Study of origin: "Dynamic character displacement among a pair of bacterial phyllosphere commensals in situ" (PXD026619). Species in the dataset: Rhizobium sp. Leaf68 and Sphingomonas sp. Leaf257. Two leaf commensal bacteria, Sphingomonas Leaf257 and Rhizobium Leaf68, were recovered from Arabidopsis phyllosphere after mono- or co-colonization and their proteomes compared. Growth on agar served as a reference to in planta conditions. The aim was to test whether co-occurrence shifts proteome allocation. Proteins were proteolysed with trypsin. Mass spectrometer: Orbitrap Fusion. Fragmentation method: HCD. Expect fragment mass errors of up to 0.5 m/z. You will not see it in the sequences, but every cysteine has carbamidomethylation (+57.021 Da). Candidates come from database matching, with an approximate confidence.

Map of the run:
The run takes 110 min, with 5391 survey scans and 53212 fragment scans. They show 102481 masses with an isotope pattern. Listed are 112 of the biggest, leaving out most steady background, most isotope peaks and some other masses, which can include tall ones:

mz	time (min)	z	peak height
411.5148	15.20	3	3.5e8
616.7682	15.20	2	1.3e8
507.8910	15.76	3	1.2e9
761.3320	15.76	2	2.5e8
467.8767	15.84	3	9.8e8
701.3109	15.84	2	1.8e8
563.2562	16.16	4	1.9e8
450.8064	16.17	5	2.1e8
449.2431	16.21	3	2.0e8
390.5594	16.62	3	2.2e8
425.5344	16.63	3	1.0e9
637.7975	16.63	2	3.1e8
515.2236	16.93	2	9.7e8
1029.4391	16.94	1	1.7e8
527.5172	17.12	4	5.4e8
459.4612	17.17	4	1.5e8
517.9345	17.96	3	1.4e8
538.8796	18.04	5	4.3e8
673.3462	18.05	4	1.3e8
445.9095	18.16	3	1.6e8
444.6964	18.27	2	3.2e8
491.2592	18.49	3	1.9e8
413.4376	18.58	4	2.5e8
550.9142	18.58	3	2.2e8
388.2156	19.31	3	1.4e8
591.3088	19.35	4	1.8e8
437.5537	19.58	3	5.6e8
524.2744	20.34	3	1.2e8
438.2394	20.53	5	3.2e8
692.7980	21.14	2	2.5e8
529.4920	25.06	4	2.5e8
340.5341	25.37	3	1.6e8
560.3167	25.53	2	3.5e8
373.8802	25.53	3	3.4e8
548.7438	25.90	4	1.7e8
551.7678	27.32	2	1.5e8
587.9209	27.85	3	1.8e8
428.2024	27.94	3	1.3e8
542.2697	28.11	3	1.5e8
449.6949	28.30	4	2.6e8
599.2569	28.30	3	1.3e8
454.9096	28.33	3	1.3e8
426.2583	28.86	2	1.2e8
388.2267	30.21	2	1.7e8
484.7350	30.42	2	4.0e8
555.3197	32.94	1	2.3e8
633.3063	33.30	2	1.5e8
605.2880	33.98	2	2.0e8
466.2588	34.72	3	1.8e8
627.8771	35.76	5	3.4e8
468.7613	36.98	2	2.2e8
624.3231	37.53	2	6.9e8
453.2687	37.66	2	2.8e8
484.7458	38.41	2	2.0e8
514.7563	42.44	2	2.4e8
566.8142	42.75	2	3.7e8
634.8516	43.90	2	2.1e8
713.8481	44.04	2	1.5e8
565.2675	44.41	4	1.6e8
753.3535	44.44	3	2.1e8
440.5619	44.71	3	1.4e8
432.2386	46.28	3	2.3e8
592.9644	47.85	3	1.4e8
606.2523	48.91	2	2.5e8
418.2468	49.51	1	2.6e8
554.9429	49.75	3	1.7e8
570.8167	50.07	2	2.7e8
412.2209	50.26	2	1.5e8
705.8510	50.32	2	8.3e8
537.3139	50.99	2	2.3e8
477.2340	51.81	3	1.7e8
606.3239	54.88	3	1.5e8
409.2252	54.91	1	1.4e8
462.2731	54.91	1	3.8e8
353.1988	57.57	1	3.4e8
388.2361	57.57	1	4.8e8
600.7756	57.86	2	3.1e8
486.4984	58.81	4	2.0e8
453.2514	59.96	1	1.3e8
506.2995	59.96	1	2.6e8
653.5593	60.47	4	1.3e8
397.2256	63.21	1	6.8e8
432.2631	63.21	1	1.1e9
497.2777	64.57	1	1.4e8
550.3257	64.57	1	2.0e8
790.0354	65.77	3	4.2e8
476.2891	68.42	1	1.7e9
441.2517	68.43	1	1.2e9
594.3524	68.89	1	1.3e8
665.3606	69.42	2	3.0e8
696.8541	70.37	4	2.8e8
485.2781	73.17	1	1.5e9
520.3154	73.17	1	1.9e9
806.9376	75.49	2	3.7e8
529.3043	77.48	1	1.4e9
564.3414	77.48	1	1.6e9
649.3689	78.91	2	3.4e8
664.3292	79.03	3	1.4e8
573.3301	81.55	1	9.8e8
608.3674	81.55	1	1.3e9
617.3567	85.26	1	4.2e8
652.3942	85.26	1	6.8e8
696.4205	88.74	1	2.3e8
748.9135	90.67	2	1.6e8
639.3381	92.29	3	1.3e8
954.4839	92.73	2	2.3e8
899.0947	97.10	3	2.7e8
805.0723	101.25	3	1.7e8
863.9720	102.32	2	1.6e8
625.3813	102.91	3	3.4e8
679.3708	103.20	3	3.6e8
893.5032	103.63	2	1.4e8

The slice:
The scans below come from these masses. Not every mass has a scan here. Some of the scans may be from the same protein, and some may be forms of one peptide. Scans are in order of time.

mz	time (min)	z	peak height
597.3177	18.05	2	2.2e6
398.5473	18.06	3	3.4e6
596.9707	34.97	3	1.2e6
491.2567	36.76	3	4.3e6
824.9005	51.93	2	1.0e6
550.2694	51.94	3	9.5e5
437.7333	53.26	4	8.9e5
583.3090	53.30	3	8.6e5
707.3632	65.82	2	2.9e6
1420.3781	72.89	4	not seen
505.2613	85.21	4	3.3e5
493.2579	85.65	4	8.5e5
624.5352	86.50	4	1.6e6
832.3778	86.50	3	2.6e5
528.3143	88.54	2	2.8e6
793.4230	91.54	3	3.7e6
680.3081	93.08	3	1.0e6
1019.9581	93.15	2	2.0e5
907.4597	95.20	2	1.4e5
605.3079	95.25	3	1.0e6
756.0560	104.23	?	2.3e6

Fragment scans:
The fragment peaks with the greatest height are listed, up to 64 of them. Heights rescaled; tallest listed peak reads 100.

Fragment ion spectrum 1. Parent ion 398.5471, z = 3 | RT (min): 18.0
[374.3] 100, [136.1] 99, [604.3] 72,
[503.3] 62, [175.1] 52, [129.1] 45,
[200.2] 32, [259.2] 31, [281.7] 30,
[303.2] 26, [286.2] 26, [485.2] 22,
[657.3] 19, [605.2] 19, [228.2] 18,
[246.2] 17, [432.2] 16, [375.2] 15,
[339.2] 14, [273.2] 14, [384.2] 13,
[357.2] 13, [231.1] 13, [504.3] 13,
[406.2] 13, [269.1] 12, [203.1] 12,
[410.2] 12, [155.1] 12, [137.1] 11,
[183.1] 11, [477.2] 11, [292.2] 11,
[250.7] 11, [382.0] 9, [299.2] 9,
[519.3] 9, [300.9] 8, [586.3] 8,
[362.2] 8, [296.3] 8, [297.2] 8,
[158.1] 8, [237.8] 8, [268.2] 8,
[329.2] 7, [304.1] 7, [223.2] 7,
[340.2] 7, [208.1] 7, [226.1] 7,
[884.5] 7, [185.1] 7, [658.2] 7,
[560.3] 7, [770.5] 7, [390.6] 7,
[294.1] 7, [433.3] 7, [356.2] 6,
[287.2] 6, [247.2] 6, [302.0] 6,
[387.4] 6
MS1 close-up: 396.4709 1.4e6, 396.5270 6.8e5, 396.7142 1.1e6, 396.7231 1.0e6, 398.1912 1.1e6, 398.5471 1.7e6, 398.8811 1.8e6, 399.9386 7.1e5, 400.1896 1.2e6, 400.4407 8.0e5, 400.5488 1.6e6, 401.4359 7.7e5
First choice: YKNLATEAQR - 99%
Protein: DUF4167 domain-containing protein (SB4_09895, A0A147ITV1, Sphingomonas sanguinis)
Ion assignments:
[374.3] 100 [y3], [136.1] 99 [immonium Y], [604.3] 72 [y5],
[503.3] 62 [y4], [175.1] 52 [y1], [129.1] 45 [?],
[200.2] 32 [?], [259.2] 31 [?], [281.7] 30 [?],
[303.2] 26 [y2], [286.2] 26 [y2-NH3], [485.2] 22 [y4-H2O],
[657.3] 19 [y6-H2O], [605.2] 19 [y5 isotope], [228.2] 18 [?],
[246.2] 17 [?], [432.2] 16 [?], [375.2] 15 [y3 isotope],
[339.2] 14 [?], [273.2] 14 [?], [384.2] 13 [?],
[357.2] 13 [y3-NH3], [231.1] 13 [?], [504.3] 13 [y4 isotope],
[406.2] 13 [b3], [269.1] 12 [?], [203.1] 12 [?],
[410.2] 12 [?], [155.1] 12 [?], [137.1] 11 [?],
[183.1] 11 [?], [477.2] 11 [?], [292.2] 11 [b2],
[250.7] 11 [?], [382.0] 9 [?], [299.2] 9 [?],
[519.3] 9 [b4], [300.9] 8 [?], [586.3] 8 [y5-H2O],
[362.2] 8 [?], [296.3] 8 [?], [297.2] 8 [?],
[158.1] 8 [y1-NH3], [237.8] 8 [?], [268.2] 8 [?],
[329.2] 7 [y6-H2O(2+)], [304.1] 7 [?], [223.2] 7 [?],
[340.2] 7 [?], [208.1] 7 [?], [226.1] 7 [?],
[884.5] 7 [y8-H2O], [185.1] 7 [?], [658.2] 7 [y6-H2O isotope],
[560.3] 7 [?], [770.5] 7 [?], [390.6] 7 [?],
[294.1] 7 [?], [433.3] 7 [?], [356.2] 6 [y3-H2O],
[287.2] 6 [?], [247.2] 6 [?], [302.0] 6 [?],
[387.4] 6 [?]

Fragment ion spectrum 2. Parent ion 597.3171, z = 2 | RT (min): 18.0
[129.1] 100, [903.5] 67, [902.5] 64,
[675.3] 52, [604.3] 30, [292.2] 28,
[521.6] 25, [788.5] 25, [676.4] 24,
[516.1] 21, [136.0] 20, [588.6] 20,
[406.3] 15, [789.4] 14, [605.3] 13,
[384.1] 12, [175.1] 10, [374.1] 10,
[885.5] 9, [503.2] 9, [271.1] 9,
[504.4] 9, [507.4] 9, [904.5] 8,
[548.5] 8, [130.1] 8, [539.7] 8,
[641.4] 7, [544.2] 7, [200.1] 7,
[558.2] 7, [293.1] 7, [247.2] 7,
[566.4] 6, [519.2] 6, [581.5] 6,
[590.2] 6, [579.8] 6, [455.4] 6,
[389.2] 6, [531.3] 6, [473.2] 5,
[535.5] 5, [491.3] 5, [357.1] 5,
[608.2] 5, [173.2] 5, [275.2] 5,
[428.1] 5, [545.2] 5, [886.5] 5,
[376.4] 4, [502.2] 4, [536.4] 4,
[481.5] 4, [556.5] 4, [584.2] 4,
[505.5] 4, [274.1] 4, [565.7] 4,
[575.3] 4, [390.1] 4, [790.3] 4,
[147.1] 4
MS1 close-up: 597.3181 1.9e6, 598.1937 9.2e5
Same neutral mass as scan 1, at another charge and at about the same time. Recurring here: that scan's b2, b3, b4, y1, y3, y4 and y5.
First choice: YKNLATEAQR - 99%
Protein: DUF4167 domain-containing protein (SB4_09895, A0A147ITV1, Sphingomonas sanguinis)
Ion assignments:
[129.1] 100 [?], [903.5] 67 [?], [902.5] 64 [y8],
[675.3] 52 [y6], [604.3] 30 [y5], [292.2] 28 [b2],
[521.6] 25 [?], [788.5] 25 [y7], [676.4] 24 [y6 isotope],
[516.1] 21 [y9(2+)], [136.0] 20 [?], [588.6] 20 [parent-H2O(2+)],
[406.3] 15 [b3], [789.4] 14 [y7 isotope], [605.3] 13 [y5 isotope],
[384.1] 12 [?], [175.1] 10 [y1], [374.1] 10 [y3],
[885.5] 9 [y8-NH3], [503.2] 9 [y4], [271.1] 9 [?],
[504.4] 9 [?], [507.4] 9 [?], [904.5] 8 [?],
[548.5] 8 [?], [130.1] 8 [?], [539.7] 8 [?],
[641.4] 7 [?], [544.2] 7 [?], [200.1] 7 [?],
[558.2] 7 [?], [293.1] 7 [?], [247.2] 7 [?],
[566.4] 6 [?], [519.2] 6 [b4], [581.5] 6 [?],
[590.2] 6 [?], [579.8] 6 [?], [455.4] 6 [?],
[389.2] 6 [b3-NH3], [531.3] 6 [?], [473.2] 5 [?],
[535.5] 5 [?], [491.3] 5 [a4], [357.1] 5 [y3-NH3],
[608.2] 5 [?], [173.2] 5 [?], [275.2] 5 [b2-NH3],
[428.1] 5 [?], [545.2] 5 [?], [886.5] 5 [y8-NH3 isotope],
[376.4] 4 [?], [502.2] 4 [b4-NH3], [536.4] 4 [?],
[481.5] 4 [?], [556.5] 4 [?], [584.2] 4 [?],
[505.5] 4 [?], [274.1] 4 [b2-H2O], [565.7] 4 [?],
[575.3] 4 [?], [390.1] 4 [?], [790.3] 4 [?],
[147.1] 4 [?]

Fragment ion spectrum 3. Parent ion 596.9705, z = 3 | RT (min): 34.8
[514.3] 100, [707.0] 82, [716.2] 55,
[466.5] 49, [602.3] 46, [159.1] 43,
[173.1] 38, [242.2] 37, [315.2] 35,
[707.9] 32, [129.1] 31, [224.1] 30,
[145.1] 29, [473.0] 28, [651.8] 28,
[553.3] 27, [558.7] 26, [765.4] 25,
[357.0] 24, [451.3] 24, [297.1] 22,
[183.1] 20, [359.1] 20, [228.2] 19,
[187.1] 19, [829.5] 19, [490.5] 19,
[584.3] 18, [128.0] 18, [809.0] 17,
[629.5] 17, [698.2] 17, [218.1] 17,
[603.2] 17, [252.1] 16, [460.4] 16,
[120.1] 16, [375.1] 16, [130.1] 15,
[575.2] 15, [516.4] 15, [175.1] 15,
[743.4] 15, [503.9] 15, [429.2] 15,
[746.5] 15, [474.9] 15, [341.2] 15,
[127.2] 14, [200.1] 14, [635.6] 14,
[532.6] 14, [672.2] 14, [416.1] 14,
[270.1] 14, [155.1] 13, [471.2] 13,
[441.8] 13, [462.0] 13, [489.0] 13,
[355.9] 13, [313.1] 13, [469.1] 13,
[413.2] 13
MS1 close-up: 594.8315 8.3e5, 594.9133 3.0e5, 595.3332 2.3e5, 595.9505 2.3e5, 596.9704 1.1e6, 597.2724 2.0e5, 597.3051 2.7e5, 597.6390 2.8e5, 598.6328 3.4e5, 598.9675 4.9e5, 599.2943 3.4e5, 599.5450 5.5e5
First choice: no confident match

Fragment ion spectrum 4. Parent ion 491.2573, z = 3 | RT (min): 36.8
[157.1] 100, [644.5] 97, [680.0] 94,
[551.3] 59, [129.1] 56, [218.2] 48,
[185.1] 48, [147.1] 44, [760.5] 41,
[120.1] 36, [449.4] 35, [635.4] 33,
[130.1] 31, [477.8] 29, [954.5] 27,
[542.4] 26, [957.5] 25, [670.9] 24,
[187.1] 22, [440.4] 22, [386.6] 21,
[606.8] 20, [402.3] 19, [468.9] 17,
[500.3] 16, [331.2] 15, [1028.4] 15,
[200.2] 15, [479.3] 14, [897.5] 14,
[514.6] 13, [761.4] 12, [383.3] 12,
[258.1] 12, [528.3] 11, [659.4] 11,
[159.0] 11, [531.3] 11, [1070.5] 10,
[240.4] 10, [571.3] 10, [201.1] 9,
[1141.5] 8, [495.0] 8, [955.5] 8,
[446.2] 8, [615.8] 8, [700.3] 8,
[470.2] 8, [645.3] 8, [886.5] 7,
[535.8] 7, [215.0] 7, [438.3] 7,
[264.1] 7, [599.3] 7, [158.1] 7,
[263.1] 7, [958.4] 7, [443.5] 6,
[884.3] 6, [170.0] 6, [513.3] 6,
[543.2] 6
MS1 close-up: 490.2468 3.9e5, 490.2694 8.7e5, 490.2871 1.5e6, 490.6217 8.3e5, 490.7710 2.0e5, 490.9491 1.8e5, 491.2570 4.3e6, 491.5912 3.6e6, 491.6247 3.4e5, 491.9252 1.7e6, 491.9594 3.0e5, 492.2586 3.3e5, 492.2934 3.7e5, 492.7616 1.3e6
First choice: LAGEFGHTQEALAK - 99%
Protein: ParB/RepB/Spo0J family partition protein (N4G62_10570, A0ABU5LR99, Sphingomonas sanguinis)
Ion assignments:
[157.1] 100 [a2], [644.5] 97 [y12(2+)], [680.0] 94 [y13(2+)],
[551.3] 59 [y10(2+)], [129.1] 56 [y1-H2O], [218.2] 48 [y2],
[185.1] 48 [b2], [147.1] 44 [y1], [760.5] 41 [y7],
[120.1] 36 [immonium F], [449.4] 35 [y8(2+)], [635.4] 33 [y12-H2O(2+)],
[130.1] 31 [?], [477.8] 29 [y9(2+)], [954.5] 27 [y9],
[542.4] 26 [y10-H2O(2+)], [957.5] 25 [?], [670.9] 24 [y13-H2O(2+)],
[187.1] 22 [?], [440.4] 22 [y8-H2O(2+)], [386.6] 21 [?],
[606.8] 20 [?], [402.3] 19 [y4], [468.9] 17 [y9-H2O(2+)],
[500.3] 16 [b5-H2O], [331.2] 15 [y3], [1028.4] 15 [?],
[200.2] 15 [y2-H2O], [479.3] 14 [?], [897.5] 14 [y8],
[514.6] 13 [?], [761.4] 12 [y7 isotope], [383.3] 12 [?],
[258.1] 12 [?], [528.3] 11 [?], [659.4] 11 [y6],
[159.0] 11 [?], [531.3] 11 [y5], [1070.5] 10 [b10],
[240.4] 10 [?], [571.3] 10 [b11(2+)], [201.1] 9 [?],
[1141.5] 8 [b11], [495.0] 8 [?], [955.5] 8 [y9 isotope],
[446.2] 8 [?], [615.8] 8 [y11(2+)], [700.3] 8 [?],
[470.2] 8 [?], [645.3] 8 [?], [886.5] 7 [?],
[535.8] 7 [b10(2+)], [215.0] 7 [?], [438.3] 7 [?],
[264.1] 7 [?], [599.3] 7 [?], [158.1] 7 [?],
[263.1] 7 [?], [958.4] 7 [?], [443.5] 6 [?],
[884.3] 6 [?], [170.0] 6 [?], [513.3] 6 [y5-H2O],
[543.2] 6 [?]

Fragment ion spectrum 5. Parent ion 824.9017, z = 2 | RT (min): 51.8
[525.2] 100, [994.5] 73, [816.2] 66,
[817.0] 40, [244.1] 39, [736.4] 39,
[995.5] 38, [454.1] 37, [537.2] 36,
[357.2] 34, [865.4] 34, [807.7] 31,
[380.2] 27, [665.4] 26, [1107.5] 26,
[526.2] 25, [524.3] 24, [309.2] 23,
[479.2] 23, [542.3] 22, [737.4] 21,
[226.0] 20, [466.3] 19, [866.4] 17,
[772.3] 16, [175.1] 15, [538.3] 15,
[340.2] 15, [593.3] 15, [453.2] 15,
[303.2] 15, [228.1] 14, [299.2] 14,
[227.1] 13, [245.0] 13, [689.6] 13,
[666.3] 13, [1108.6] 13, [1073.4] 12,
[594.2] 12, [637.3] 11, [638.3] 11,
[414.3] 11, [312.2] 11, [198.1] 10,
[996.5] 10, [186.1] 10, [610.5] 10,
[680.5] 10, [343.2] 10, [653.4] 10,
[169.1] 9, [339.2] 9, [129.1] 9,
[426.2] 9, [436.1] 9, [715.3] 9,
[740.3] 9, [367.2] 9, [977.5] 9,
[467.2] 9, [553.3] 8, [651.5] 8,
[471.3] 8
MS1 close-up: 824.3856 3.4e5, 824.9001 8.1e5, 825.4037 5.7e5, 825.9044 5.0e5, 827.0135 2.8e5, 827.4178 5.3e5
First choice: QDLNAIEEAQAYQR - 99%
Protein: ParB/RepB/Spo0J family partition protein (N4G62_10570, A0ABU5LR99, Sphingomonas sanguinis)
Ion assignments:
[525.2] 100 [b5-NH3], [994.5] 73 [y8], [816.2] 66 [parent-H2O(2+)],
[817.0] 40 [?], [244.1] 39 [b2], [736.4] 39 [y6],
[995.5] 38 [y8 isotope], [454.1] 37 [b4-NH3], [537.2] 36 [y4],
[357.2] 34 [b3], [865.4] 34 [y7], [807.7] 31 [?],
[380.2] 27 [?], [665.4] 26 [y5], [1107.5] 26 [y9],
[526.2] 25 [b5-NH3 isotope], [524.3] 24 [b5-H2O], [309.2] 23 [?],
[479.2] 23 [?], [542.3] 22 [b5], [737.4] 21 [y6 isotope],
[226.0] 20 [b2-H2O], [466.3] 19 [y3], [866.4] 17 [y7 isotope],
[772.3] 16 [?], [175.1] 15 [y1], [538.3] 15 [y4 isotope],
[340.2] 15 [b3-NH3], [593.3] 15 [?], [453.2] 15 [b4-H2O],
[303.2] 15 [y2], [228.1] 14 [?], [299.2] 14 [?],
[227.1] 13 [?], [245.0] 13 [?], [689.6] 13 [?],
[666.3] 13 [y5 isotope], [1108.6] 13 [y9 isotope], [1073.4] 12 [?],
[594.2] 12 [?], [637.3] 11 [b6-H2O], [638.3] 11 [?],
[414.3] 11 [?], [312.2] 11 [?], [198.1] 10 [?],
[996.5] 10 [?], [186.1] 10 [?], [610.5] 10 [?],
[680.5] 10 [?], [343.2] 10 [?], [653.4] 10 [?],
[169.1] 9 [?], [339.2] 9 [b3-H2O], [129.1] 9 [?],
[426.2] 9 [?], [436.1] 9 [?], [715.3] 9 [?],
[740.3] 9 [?], [367.2] 9 [?], [977.5] 9 [y8-NH3],
[467.2] 9 [?], [553.3] 8 [?], [651.5] 8 [?],
[471.3] 8 [b4]

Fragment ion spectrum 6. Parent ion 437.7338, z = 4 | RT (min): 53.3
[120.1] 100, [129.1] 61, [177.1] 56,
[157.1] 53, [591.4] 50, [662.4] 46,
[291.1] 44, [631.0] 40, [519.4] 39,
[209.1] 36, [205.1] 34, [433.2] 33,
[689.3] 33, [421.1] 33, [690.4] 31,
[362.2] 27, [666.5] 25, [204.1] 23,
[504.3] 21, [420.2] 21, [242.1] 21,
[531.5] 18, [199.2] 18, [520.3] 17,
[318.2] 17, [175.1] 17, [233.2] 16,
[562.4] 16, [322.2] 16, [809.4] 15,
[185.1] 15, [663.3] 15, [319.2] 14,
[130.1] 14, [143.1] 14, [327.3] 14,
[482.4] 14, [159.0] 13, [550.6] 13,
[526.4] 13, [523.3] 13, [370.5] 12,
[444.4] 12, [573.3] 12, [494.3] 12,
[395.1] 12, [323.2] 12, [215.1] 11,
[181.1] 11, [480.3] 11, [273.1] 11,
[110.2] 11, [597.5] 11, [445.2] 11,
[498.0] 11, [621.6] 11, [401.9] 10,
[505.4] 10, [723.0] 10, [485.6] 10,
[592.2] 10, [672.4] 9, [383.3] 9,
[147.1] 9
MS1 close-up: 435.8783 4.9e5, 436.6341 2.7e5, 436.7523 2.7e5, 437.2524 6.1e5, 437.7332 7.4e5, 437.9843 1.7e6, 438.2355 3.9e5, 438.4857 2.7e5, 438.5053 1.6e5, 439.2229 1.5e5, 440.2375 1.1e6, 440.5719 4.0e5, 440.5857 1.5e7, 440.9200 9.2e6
First choice: VGFLAHADKFASAAASGK - 99%
Protein: Carbon starvation protein A (HKX05_15255, A0A7Y7QVZ9, Sphingomonas sanguinis)
Ion assignments:
[120.1] 100 [immonium F], [129.1] 61 [a2 or y1-H2O], [177.1] 56 [?],
[157.1] 53 [b2], [591.4] 50 [y7], [662.4] 46 [y8],
[291.1] 44 [y3], [631.0] 40 [y13(2+)], [519.4] 39 [?],
[209.1] 36 [?], [205.1] 34 [?], [433.2] 33 [y5],
[689.3] 33 [?], [421.1] 33 [y13(3+)], [690.4] 31 [?],
[362.2] 27 [y4], [666.5] 25 [y14(2+)], [204.1] 23 [y2],
[504.3] 21 [y6], [420.2] 21 [?], [242.1] 21 [?],
[531.5] 18 [?], [199.2] 18 [?], [520.3] 17 [?],
[318.2] 17 [?], [175.1] 17 [?], [233.2] 16 [?],
[562.4] 16 [y12(2+)], [322.2] 16 [?], [809.4] 15 [y9],
[185.1] 15 [?], [663.3] 15 [y8 isotope], [319.2] 14 [?],
[130.1] 14 [?], [143.1] 14 [?], [327.3] 14 [?],
[482.4] 14 [?], [159.0] 13 [?], [550.6] 13 [?],
[526.4] 13 [?], [523.3] 13 [?], [370.5] 12 [?],
[444.4] 12 [?], [573.3] 12 [y7-H2O], [494.3] 12 [?],
[395.1] 12 [?], [323.2] 12 [?], [215.1] 11 [?],
[181.1] 11 [?], [480.3] 11 [?], [273.1] 11 [y3-H2O],
[110.2] 11 [?], [597.5] 11 [?], [445.2] 11 [?],
[498.0] 11 [?], [621.6] 11 [?], [401.9] 10 [?],
[505.4] 10 [?], [723.0] 10 [y15(2+)], [485.6] 10 [?],
[592.2] 10 [y7 isotope], [672.4] 9 [?], [383.3] 9 [?],
[147.1] 9 [y1]

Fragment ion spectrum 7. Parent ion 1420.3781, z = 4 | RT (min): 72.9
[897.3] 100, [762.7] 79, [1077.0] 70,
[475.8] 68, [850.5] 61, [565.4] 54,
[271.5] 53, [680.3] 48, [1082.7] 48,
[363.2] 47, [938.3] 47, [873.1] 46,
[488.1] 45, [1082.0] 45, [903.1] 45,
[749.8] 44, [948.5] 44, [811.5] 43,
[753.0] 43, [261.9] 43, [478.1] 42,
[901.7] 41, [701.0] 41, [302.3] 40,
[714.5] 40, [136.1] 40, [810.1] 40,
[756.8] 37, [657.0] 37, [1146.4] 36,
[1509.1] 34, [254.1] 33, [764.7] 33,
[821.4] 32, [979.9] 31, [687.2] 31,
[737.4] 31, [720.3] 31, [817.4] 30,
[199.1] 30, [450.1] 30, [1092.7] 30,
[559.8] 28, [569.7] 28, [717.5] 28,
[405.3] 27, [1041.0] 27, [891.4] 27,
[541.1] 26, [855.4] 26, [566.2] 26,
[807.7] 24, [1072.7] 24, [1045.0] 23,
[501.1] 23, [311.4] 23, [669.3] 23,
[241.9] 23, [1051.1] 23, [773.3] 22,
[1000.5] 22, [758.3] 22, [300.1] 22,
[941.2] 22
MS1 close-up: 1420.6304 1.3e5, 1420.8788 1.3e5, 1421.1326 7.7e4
First choice: unidentified

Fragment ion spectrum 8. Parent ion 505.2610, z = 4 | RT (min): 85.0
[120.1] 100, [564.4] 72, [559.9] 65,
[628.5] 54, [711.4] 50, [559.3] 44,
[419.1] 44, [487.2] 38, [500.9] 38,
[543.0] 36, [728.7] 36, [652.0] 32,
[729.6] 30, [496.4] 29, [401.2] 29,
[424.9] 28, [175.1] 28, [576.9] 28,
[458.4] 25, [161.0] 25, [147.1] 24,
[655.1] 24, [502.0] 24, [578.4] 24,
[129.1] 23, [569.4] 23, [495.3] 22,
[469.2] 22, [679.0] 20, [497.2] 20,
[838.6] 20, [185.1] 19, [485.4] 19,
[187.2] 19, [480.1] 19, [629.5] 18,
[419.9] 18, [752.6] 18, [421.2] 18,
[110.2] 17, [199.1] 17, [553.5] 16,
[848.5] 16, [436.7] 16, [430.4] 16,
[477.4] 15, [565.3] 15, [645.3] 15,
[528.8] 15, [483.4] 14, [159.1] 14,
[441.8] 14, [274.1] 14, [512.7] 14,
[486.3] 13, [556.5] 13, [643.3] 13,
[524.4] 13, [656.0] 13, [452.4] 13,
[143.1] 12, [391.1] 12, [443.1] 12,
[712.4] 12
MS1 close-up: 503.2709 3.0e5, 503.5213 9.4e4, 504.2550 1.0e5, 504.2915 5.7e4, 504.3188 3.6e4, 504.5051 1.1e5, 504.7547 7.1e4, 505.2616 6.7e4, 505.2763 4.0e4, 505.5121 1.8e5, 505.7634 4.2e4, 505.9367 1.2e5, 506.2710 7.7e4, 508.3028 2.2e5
First choice: QTIGDFTHAAQHFYLLR - 99%
Protein: Cobalt-precorrin-6X reductase (SB4_17650, A0A147IJW5, Sphingomonas sanguinis)
Ion assignments:
[120.1] 100 [immonium F], [564.4] 72 [y4], [559.9] 65 [y9(2+)],
[628.5] 54 [y10(2+)], [711.4] 50 [y5], [559.3] 44 [?],
[419.1] 44 [?], [487.2] 38 [?], [500.9] 38 [parent-H2O(4+)],
[543.0] 36 [?], [728.7] 36 [?], [652.0] 32 [?],
[729.6] 30 [?], [496.4] 29 [?], [401.2] 29 [y3],
[424.9] 28 [y6(2+)], [175.1] 28 [y1], [576.9] 28 [?],
[458.4] 25 [?], [161.0] 25 [?], [147.1] 24 [?],
[655.1] 24 [?], [502.0] 24 [?], [578.4] 24 [?],
[129.1] 23 [?], [569.4] 23 [?], [495.3] 22 [?],
[469.2] 22 [?], [679.0] 20 [y11(2+)], [497.2] 20 [?],
[838.6] 20 [y14(2+)], [185.1] 19 [?], [485.4] 19 [?],
[187.2] 19 [?], [480.1] 19 [?], [629.5] 18 [?],
[419.9] 18 [?], [752.6] 18 [y12(2+)], [421.2] 18 [?],
[110.2] 17 [immonium H], [199.1] 17 [?], [553.5] 16 [?],
[848.5] 16 [y6], [436.7] 16 [?], [430.4] 16 [?],
[477.4] 15 [?], [565.3] 15 [y4 isotope], [645.3] 15 [b6-NH3 or b12-H2O(2+)],
[528.8] 15 [?], [483.4] 14 [?], [159.1] 14 [?],
[441.8] 14 [?], [274.1] 14 [?], [512.7] 14 [?],
[486.3] 13 [?], [556.5] 13 [?], [643.3] 13 [?],
[524.4] 13 [y8(2+)], [656.0] 13 [?], [452.4] 13 [?],
[143.1] 12 [?], [391.1] 12 [?], [443.1] 12 [?],
[712.4] 12 [y5 isotope]

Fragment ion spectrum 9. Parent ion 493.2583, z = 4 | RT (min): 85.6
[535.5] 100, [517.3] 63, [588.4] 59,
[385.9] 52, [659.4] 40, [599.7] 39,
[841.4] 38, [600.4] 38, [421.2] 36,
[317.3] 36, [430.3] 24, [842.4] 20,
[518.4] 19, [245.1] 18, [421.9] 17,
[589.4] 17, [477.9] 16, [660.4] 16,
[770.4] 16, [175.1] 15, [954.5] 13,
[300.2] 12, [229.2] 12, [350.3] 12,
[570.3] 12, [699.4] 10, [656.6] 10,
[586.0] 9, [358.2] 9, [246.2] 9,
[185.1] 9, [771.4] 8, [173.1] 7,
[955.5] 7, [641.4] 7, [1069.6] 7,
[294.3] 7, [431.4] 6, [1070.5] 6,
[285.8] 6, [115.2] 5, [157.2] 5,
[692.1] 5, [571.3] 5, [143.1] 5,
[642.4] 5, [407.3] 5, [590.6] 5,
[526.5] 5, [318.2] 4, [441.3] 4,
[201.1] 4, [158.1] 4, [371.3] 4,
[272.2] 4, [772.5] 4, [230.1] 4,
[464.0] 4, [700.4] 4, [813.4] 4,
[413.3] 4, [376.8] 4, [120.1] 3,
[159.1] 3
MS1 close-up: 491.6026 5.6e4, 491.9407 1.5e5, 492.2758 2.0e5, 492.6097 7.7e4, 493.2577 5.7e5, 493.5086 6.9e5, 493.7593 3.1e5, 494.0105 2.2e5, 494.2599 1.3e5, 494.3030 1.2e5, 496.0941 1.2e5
First choice: RHFEEAALDELAASIAAR - 99%
Protein: ParB/RepB/Spo0J family partition protein (N4G62_10570, A0ABU5LR99, Sphingomonas sanguinis)
Ion assignments:
[535.5] 100 [b9(2+)], [517.3] 63 [y5], [588.4] 59 [y6],
[385.9] 52 [b6(2+)], [659.4] 40 [y7], [599.7] 39 [b10(2+) or b17(3+)],
[841.4] 38 [b7], [600.4] 38 [?], [421.2] 36 [b7(2+)],
[317.3] 36 [y3], [430.3] 24 [y4], [842.4] 20 [b7 isotope],
[518.4] 19 [y5 isotope], [245.1] 18 [?], [421.9] 17 [?],
[589.4] 17 [y6 isotope], [477.9] 16 [b8(2+)], [660.4] 16 [y7 isotope],
[770.4] 16 [b6], [175.1] 15 [y1], [954.5] 13 [b8],
[300.2] 12 [y3-NH3], [229.2] 12 [y2-NH3], [350.3] 12 [b5(2+)],
[570.3] 12 [b4], [699.4] 10 [b5], [656.6] 10 [b11(2+)],
[586.0] 9 [?], [358.2] 9 [?], [246.2] 9 [y2],
[185.1] 9 [?], [771.4] 8 [b6 isotope], [173.1] 7 [?],
[955.5] 7 [b8 isotope], [641.4] 7 [y7-H2O], [1069.6] 7 [b9],
[294.3] 7 [b2], [431.4] 6 [y4 isotope], [1070.5] 6 [b9 isotope],
[285.8] 6 [?], [115.2] 5 [?], [157.2] 5 [y1-H2O],
[692.1] 5 [?], [571.3] 5 [b4 isotope], [143.1] 5 [?],
[642.4] 5 [?], [407.3] 5 [?], [590.6] 5 [?],
[526.5] 5 [?], [318.2] 4 [?], [441.3] 4 [b3],
[201.1] 4 [?], [158.1] 4 [?], [371.3] 4 [?],
[272.2] 4 [?], [772.5] 4 [?], [230.1] 4 [?],
[464.0] 4 [?], [700.4] 4 [b5 isotope], [813.4] 4 [a7],
[413.3] 4 [?], [376.8] 4 [?], [120.1] 3 [immonium F],
[159.1] 3 [?]

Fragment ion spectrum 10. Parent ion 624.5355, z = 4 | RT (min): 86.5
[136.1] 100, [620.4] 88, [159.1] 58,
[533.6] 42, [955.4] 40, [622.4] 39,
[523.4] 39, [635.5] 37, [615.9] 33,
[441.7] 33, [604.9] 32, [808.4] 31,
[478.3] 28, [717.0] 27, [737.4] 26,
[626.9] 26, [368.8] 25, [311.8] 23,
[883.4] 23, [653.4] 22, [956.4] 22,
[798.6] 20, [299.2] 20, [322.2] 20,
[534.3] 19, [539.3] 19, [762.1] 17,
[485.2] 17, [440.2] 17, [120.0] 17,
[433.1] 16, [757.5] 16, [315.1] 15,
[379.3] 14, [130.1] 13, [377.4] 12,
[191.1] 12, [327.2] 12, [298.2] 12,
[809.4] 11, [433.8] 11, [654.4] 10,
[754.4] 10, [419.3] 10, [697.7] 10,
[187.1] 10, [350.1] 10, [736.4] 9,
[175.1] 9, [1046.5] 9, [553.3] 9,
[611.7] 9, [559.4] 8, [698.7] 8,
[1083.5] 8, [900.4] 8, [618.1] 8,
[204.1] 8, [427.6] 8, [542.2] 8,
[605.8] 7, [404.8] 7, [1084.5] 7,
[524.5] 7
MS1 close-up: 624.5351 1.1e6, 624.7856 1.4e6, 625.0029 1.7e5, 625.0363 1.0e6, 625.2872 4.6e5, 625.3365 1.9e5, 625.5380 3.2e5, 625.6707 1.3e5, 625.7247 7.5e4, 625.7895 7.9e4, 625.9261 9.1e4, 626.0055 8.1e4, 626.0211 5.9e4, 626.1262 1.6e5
First choice: QGDRVNTEYYWQFADHYFR - 99%
Protein: DUF4167 domain-containing protein (SB4_09895, A0A147ITV1, Sphingomonas sanguinis)
Ion assignments:
[136.1] 100 [immonium Y], [620.4] 88 [parent-H2O(4+)], [159.1] 58 [immonium W],
[533.6] 42 [?], [955.4] 40 [y7], [622.4] 39 [y4],
[523.4] 39 [b9-H2O(2+)], [635.5] 37 [y9(2+)], [615.9] 33 [?],
[441.7] 33 [?], [604.9] 32 [b10-H2O(2+)], [808.4] 31 [y6],
[478.3] 28 [y7(2+) or y10(3+)], [717.0] 27 [y10(2+)], [737.4] 26 [y5],
[626.9] 26 [?], [368.8] 25 [?], [311.8] 23 [y4(2+)],
[883.4] 23 [b8-NH3], [653.4] 22 [b6-NH3], [956.4] 22 [y7 isotope],
[798.6] 20 [y11(2+)], [299.2] 20 [?], [322.2] 20 [y2],
[534.3] 19 [?], [539.3] 19 [?], [762.1] 17 [b12-H2O(2+)],
[485.2] 17 [y3], [440.2] 17 [b4-NH3], [120.0] 17 [immonium F],
[433.1] 16 [?], [757.5] 16 [?], [315.1] 15 [?],
[379.3] 14 [?], [130.1] 13 [?], [377.4] 12 [?],
[191.1] 12 [?], [327.2] 12 [?], [298.2] 12 [?],
[809.4] 11 [y6 isotope], [433.8] 11 [?], [654.4] 10 [b6-NH3 isotope],
[754.4] 10 [?], [419.3] 10 [?], [697.7] 10 [?],
[187.1] 10 [?], [350.1] 10 [?], [736.4] 9 [?],
[175.1] 9 [y1], [1046.5] 9 [?], [553.3] 9 [?],
[611.7] 9 [?], [559.4] 8 [?], [698.7] 8 [?],
[1083.5] 8 [y8], [900.4] 8 [b8], [618.1] 8 [?],
[204.1] 8 [?], [427.6] 8 [?], [542.2] 8 [y8(2+)],
[605.8] 7 [?], [404.8] 7 [y6(2+)], [1084.5] 7 [?],
[524.5] 7 [?]

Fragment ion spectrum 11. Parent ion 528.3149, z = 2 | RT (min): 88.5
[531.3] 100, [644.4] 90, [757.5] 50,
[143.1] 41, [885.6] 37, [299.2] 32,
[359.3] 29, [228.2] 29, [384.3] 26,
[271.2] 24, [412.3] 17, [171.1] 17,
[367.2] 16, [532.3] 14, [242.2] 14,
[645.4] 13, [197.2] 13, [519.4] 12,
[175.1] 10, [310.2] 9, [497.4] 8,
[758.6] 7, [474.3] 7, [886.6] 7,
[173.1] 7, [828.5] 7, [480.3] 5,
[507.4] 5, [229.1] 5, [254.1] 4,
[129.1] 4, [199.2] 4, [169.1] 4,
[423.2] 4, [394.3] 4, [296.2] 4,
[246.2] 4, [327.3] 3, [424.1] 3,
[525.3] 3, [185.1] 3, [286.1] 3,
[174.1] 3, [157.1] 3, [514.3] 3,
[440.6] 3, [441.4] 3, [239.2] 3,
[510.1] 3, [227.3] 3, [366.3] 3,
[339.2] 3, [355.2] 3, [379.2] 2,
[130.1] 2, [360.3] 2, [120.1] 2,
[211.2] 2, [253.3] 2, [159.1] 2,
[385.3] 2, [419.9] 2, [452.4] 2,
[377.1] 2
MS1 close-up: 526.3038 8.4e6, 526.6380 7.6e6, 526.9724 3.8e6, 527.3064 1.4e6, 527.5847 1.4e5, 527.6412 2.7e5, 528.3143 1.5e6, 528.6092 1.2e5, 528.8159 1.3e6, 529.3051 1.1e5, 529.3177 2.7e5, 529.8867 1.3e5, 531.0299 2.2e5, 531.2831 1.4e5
First choice: GLGALLGDIAR - 99%
Protein: ParB/RepB/Spo0J family partition protein (N4G62_10570, A0ABU5LR99, Sphingomonas sanguinis)
Ion assignments:
[531.3] 100 [y5], [644.4] 90 [y6], [757.5] 50 [y7],
[143.1] 41 [a2], [885.6] 37 [y9], [299.2] 32 [b4],
[359.3] 29 [y3], [228.2] 29 [b3], [384.3] 26 [a5],
[271.2] 24 [a4], [412.3] 17 [b5], [171.1] 17 [b2],
[367.2] 16 [?], [532.3] 14 [y5 isotope], [242.2] 14 [?],
[645.4] 13 [y6 isotope], [197.2] 13 [?], [519.4] 12 [parent-H2O(2+)],
[175.1] 10 [y1], [310.2] 9 [?], [497.4] 8 [a6],
[758.6] 7 [y7 isotope], [474.3] 7 [y4], [886.6] 7 [y9 isotope],
[173.1] 7 [?], [828.5] 7 [y8], [480.3] 5 [?],
[507.4] 5 [b6-H2O], [229.1] 5 [?], [254.1] 4 [?],
[129.1] 4 [?], [199.2] 4 [?], [169.1] 4 [?],
[423.2] 4 [?], [394.3] 4 [b5-H2O], [296.2] 4 [?],
[246.2] 4 [y2], [327.3] 3 [?], [424.1] 3 [?],
[525.3] 3 [b6], [185.1] 3 [?], [286.1] 3 [?],
[174.1] 3 [?], [157.1] 3 [y1-H2O], [514.3] 3 [y5-NH3],
[440.6] 3 [?], [441.4] 3 [?], [239.2] 3 [?],
[510.1] 3 [?], [227.3] 3 [?], [366.3] 3 [?],
[339.2] 3 [?], [355.2] 3 [?], [379.2] 2 [?],
[130.1] 2 [?], [360.3] 2 [y3 isotope], [120.1] 2 [?],
[211.2] 2 [?], [253.3] 2 [?], [159.1] 2 [?],
[385.3] 2 [?], [419.9] 2 [?], [452.4] 2 [?],
[377.1] 2 [?]

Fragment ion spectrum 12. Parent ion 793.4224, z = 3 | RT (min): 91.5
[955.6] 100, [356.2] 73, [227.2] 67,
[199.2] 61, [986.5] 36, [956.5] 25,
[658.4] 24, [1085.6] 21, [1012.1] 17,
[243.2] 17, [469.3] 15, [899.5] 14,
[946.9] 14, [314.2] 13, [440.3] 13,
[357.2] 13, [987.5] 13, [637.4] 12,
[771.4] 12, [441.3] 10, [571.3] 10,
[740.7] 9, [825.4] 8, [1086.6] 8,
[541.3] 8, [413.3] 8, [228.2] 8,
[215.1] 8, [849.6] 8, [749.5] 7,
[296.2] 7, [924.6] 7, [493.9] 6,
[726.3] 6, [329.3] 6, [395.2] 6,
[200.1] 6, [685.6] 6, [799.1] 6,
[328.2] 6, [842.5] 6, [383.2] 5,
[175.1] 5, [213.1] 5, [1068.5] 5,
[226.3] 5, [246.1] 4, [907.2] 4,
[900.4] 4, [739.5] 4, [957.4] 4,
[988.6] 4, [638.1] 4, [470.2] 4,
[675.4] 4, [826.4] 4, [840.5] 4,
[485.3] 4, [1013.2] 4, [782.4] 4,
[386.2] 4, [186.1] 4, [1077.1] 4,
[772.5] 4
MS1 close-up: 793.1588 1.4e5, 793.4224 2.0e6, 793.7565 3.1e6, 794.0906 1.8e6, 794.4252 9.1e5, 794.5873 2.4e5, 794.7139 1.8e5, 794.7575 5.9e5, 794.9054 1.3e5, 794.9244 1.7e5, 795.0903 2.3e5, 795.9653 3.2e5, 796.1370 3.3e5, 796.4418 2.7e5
First choice: LLELPDTVQGQVVSGALSMGHAR - 99%
Protein: ParB/RepB/Spo0J family partition protein (N4G62_10570, A0ABU5LR99, Sphingomonas sanguinis)
Ion assignments:
[955.6] 100 [y19(2+)], [356.2] 73 [b3], [227.2] 67 [b2],
[199.2] 61 [a2], [986.5] 36 [y10], [956.5] 25 [?],
[658.4] 24 [y6], [1085.6] 21 [y11], [1012.1] 17 [y20(2+)],
[243.2] 17 [?], [469.3] 15 [b4], [899.5] 14 [y9],
[946.9] 14 [?], [314.2] 13 [?], [440.3] 13 [y4],
[357.2] 13 [b3 isotope], [987.5] 13 [y10 isotope], [637.4] 12 [y19(3+)],
[771.4] 12 [y7], [441.3] 10 [?], [571.3] 10 [y5],
[740.7] 9 [b14(2+)], [825.4] 8 [y8-NH3], [1086.6] 8 [y11 isotope],
[541.3] 8 [?], [413.3] 8 [?], [228.2] 8 [?],
[215.1] 8 [?], [849.6] 8 [y17(2+)], [749.5] 7 [y15(2+)],
[296.2] 7 [?], [924.6] 7 [?], [493.9] 6 [?],
[726.3] 6 [?], [329.3] 6 [?], [395.2] 6 [?],
[200.1] 6 [?], [685.6] 6 [y14(2+)], [799.1] 6 [y16(2+)],
[328.2] 6 [a3], [842.5] 6 [y8], [383.2] 5 [y3],
[175.1] 5 [y1], [213.1] 5 [?], [1068.5] 5 [?],
[226.3] 5 [?], [246.1] 4 [y2], [907.2] 4 [y18(2+)],
[900.4] 4 [y9 isotope], [739.5] 4 [?], [957.4] 4 [?],
[988.6] 4 [?], [638.1] 4 [?], [470.2] 4 [b4 isotope],
[675.4] 4 [?], [826.4] 4 [y8-NH3 isotope], [840.5] 4 [y17-H2O(2+)],
[485.3] 4 [?], [1013.2] 4 [?], [782.4] 4 [b7],
[386.2] 4 [y7(2+)], [186.1] 4 [?], [1077.1] 4 [?],
[772.5] 4 [y7 isotope]

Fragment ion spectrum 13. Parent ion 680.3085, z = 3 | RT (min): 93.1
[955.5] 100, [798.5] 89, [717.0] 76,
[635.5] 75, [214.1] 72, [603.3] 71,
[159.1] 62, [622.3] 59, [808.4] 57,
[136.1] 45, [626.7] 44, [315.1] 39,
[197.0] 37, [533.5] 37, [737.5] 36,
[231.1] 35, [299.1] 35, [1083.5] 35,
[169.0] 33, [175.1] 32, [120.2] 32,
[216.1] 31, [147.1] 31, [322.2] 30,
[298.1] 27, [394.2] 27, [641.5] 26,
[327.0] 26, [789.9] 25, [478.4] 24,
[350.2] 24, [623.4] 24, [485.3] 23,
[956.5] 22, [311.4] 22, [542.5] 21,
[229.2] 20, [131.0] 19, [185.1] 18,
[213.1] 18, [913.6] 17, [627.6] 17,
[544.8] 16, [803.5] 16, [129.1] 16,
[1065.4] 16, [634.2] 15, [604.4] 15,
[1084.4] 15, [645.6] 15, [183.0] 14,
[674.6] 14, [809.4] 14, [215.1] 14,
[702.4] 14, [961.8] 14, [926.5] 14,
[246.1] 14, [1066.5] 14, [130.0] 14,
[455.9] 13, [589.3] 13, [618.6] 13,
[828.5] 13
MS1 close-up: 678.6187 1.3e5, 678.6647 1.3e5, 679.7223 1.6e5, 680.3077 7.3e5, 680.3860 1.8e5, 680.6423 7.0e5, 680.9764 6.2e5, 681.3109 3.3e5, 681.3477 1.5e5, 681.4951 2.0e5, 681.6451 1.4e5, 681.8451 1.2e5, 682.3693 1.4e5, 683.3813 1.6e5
Compared with scan 10, the neutral mass is about 456.21 Da lighter. The peaks in common include scan 10's y5, y6, y7, y8, y8(2+), y9(2+), y10(2+) and y11(2+).
First choice: VNTEYYWQFADHYFR - 99%
Protein: DUF4167 domain-containing protein (SB4_09895, A0A147ITV1, Sphingomonas sanguinis)
Ion assignments:
[955.5] 100 [y7], [798.5] 89 [y11(2+)], [717.0] 76 [y10(2+)],
[635.5] 75 [y9(2+)], [214.1] 72 [b2], [603.3] 71 [?],
[159.1] 62 [immonium W], [622.3] 59 [y4], [808.4] 57 [y6],
[136.1] 45 [immonium Y], [626.7] 44 [?], [315.1] 39 [b3],
[197.0] 37 [b2-NH3], [533.5] 37 [?], [737.5] 36 [y5],
[231.1] 35 [?], [299.1] 35 [?], [1083.5] 35 [y8],
[169.0] 33 [?], [175.1] 32 [y1], [120.2] 32 [immonium F],
[216.1] 31 [?], [147.1] 31 [?], [322.2] 30 [y2],
[298.1] 27 [b3-NH3], [394.2] 27 [?], [641.5] 26 [?],
[327.0] 26 [?], [789.9] 25 [?], [478.4] 24 [y7(2+) or y10(3+)],
[350.2] 24 [?], [623.4] 24 [y4 isotope], [485.3] 23 [y3],
[956.5] 22 [?], [311.4] 22 [?], [542.5] 21 [y8(2+)],
[229.2] 20 [?], [131.0] 19 [?], [185.1] 18 [?],
[213.1] 18 [?], [913.6] 17 [y13(2+)], [627.6] 17 [?],
[544.8] 16 [?], [803.5] 16 [?], [129.1] 16 [?],
[1065.4] 16 [?], [634.2] 15 [?], [604.4] 15 [?],
[1084.4] 15 [?], [645.6] 15 [?], [183.0] 14 [?],
[674.6] 14 [parent-H2O(3+)], [809.4] 14 [y6 isotope], [215.1] 14 [?],
[702.4] 14 [?], [961.8] 14 [?], [926.5] 14 [?],
[246.1] 14 [?], [1066.5] 14 [?], [130.0] 14 [?],
[455.9] 13 [?], [589.3] 13 [b5-H2O], [618.6] 13 [?],
[828.5] 13 [?]

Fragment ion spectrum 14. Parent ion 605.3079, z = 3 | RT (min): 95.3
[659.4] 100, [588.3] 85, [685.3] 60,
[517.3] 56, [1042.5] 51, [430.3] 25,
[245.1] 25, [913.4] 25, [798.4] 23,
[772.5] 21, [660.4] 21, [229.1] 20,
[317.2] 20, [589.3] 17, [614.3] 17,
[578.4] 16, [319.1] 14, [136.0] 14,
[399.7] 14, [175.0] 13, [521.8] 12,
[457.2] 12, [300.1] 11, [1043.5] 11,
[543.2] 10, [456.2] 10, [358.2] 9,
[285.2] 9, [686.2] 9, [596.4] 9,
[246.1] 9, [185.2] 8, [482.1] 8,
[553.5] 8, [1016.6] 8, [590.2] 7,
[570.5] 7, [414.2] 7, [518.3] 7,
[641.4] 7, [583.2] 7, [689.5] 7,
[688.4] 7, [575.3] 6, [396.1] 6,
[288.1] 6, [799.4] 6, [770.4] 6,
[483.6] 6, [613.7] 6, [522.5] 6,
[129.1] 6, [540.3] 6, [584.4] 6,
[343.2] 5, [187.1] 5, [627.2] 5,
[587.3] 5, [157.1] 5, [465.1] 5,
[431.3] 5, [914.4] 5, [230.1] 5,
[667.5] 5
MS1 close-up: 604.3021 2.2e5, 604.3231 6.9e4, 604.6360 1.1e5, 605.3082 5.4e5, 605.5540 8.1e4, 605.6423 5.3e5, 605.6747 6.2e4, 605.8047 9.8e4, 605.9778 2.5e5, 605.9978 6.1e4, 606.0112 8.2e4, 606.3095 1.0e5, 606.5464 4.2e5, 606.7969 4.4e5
Against scan 9, the neutral mass is about 156.10 Da lighter. Recurring here: scan 9's y1, y2, y3, y4, y5, y6 and y7. Shifted by that mass, divided by the ion's charge: that scan's b3 to 285.2 (b2 here), b4 to 414.2 (b3 here), b5 to 543.2 (b4 here), b7 to 685.3 (b6 here), b7(2+) to 343.2 (b6(2+) here).
First choice: HFEEAALDELAASIAAR - 99%
Protein: ParB/RepB/Spo0J family partition protein (N4G62_10570, A0ABU5LR99, Sphingomonas sanguinis)
Ion assignments:
[659.4] 100 [y7], [588.3] 85 [y6], [685.3] 60 [b6],
[517.3] 56 [y5], [1042.5] 51 [b9], [430.3] 25 [y4],
[245.1] 25 [?], [913.4] 25 [b8], [798.4] 23 [b7],
[772.5] 21 [y8], [660.4] 21 [y7 isotope], [229.1] 20 [y2-NH3],
[317.2] 20 [y3], [589.3] 17 [y6 isotope], [614.3] 17 [?],
[578.4] 16 [b10(2+)], [319.1] 14 [?], [136.0] 14 [?],
[399.7] 14 [b7(2+)], [175.0] 13 [y1], [521.8] 12 [b9(2+)],
[457.2] 12 [b8(2+)], [300.1] 11 [y3-NH3], [1043.5] 11 [b9 isotope],
[543.2] 10 [b4], [456.2] 10 [?], [358.2] 9 [?],
[285.2] 9 [b2], [686.2] 9 [b6 isotope], [596.4] 9 [?],
[246.1] 9 [y2], [185.2] 8 [?], [482.1] 8 [?],
[553.5] 8 [?], [1016.6] 8 [y10], [590.2] 7 [?],
[570.5] 7 [?], [414.2] 7 [b3], [518.3] 7 [y5 isotope],
[641.4] 7 [y7-H2O], [583.2] 7 [?], [689.5] 7 [?],
[688.4] 7 [?], [575.3] 6 [?], [396.1] 6 [?],
[288.1] 6 [?], [799.4] 6 [b7 isotope], [770.4] 6 [a7],
[483.6] 6 [?], [613.7] 6 [?], [522.5] 6 [?],
[129.1] 6 [?], [540.3] 6 [?], [584.4] 6 [?],
[343.2] 5 [b6(2+)], [187.1] 5 [?], [627.2] 5 [?],
[587.3] 5 [?], [157.1] 5 [y1-H2O], [465.1] 5 [?],
[431.3] 5 [y4 isotope], [914.4] 5 [b8 isotope], [230.1] 5 [?],
[667.5] 5 [?]

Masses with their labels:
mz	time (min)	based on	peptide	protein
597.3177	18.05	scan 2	YKNLATEAQR	DUF4167 domain-containing protein (A0A147ITV1)
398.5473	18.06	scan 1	YKNLATEAQR	DUF4167 domain-containing protein (A0A147ITV1)
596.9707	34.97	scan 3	unassigned	-
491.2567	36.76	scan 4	LAGEFGHTQEALAK	ParB/RepB/Spo0J family partition protein (A0ABU5LR99)
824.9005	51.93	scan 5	QDLNAIEEAQAYQR	ParB/RepB/Spo0J family partition protein (A0ABU5LR99)
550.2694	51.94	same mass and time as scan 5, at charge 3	QDLNAIEEAQAYQR	ParB/RepB/Spo0J family partition protein (A0ABU5LR99)
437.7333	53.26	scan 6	VGFLAHADKFASAAASGK	Carbon starvation protein A (A0A7Y7QVZ9)
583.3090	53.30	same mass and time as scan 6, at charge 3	VGFLAHADKFASAAASGK	Carbon starvation protein A (A0A7Y7QVZ9)
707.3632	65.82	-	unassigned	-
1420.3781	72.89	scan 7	unassigned	-
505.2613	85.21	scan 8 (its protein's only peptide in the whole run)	QTIGDFTHAAQHFYLLR	Cobalt-precorrin-6X reductase (A0A147IJW5) (rests on one peptide)
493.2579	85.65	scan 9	RHFEEAALDELAASIAAR	ParB/RepB/Spo0J family partition protein (A0ABU5LR99)
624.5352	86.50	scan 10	QGDRVNTEYYWQFADHYFR	DUF4167 domain-containing protein (A0A147ITV1)
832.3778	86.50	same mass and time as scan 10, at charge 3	QGDRVNTEYYWQFADHYFR	DUF4167 domain-containing protein (A0A147ITV1)
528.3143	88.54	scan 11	GLGALLGDIAR	ParB/RepB/Spo0J family partition protein (A0ABU5LR99)
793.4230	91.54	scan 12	LLELPDTVQGQVVSGALSMGHAR	ParB/RepB/Spo0J family partition protein (A0ABU5LR99)
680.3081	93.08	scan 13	VNTEYYWQFADHYFR	DUF4167 domain-containing protein (A0A147ITV1)
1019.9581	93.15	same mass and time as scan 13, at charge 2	VNTEYYWQFADHYFR	DUF4167 domain-containing protein (A0A147ITV1)
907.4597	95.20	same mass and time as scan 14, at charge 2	HFEEAALDELAASIAAR	ParB/RepB/Spo0J family partition protein (A0ABU5LR99)
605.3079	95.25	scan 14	HFEEAALDELAASIAAR	ParB/RepB/Spo0J family partition protein (A0ABU5LR99)
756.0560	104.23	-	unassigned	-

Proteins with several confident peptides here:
- Scans 1, 2, 10 and 13: 3 peptides of DUF4167 domain-containing protein (SB4_09895, A0A147ITV1, Sphingomonas sanguinis). These scans cover residues 51-79 of its 288 residues.
- Scans 4, 5, 9, 11, 12 and 14: 6 peptides of ParB/RepB/Spo0J family partition protein (N4G62_10570, A0ABU5LR99, Sphingomonas sanguinis). These scans cover residues 17-27, 59-76, 135-162 and 177-199 of its 308 residues.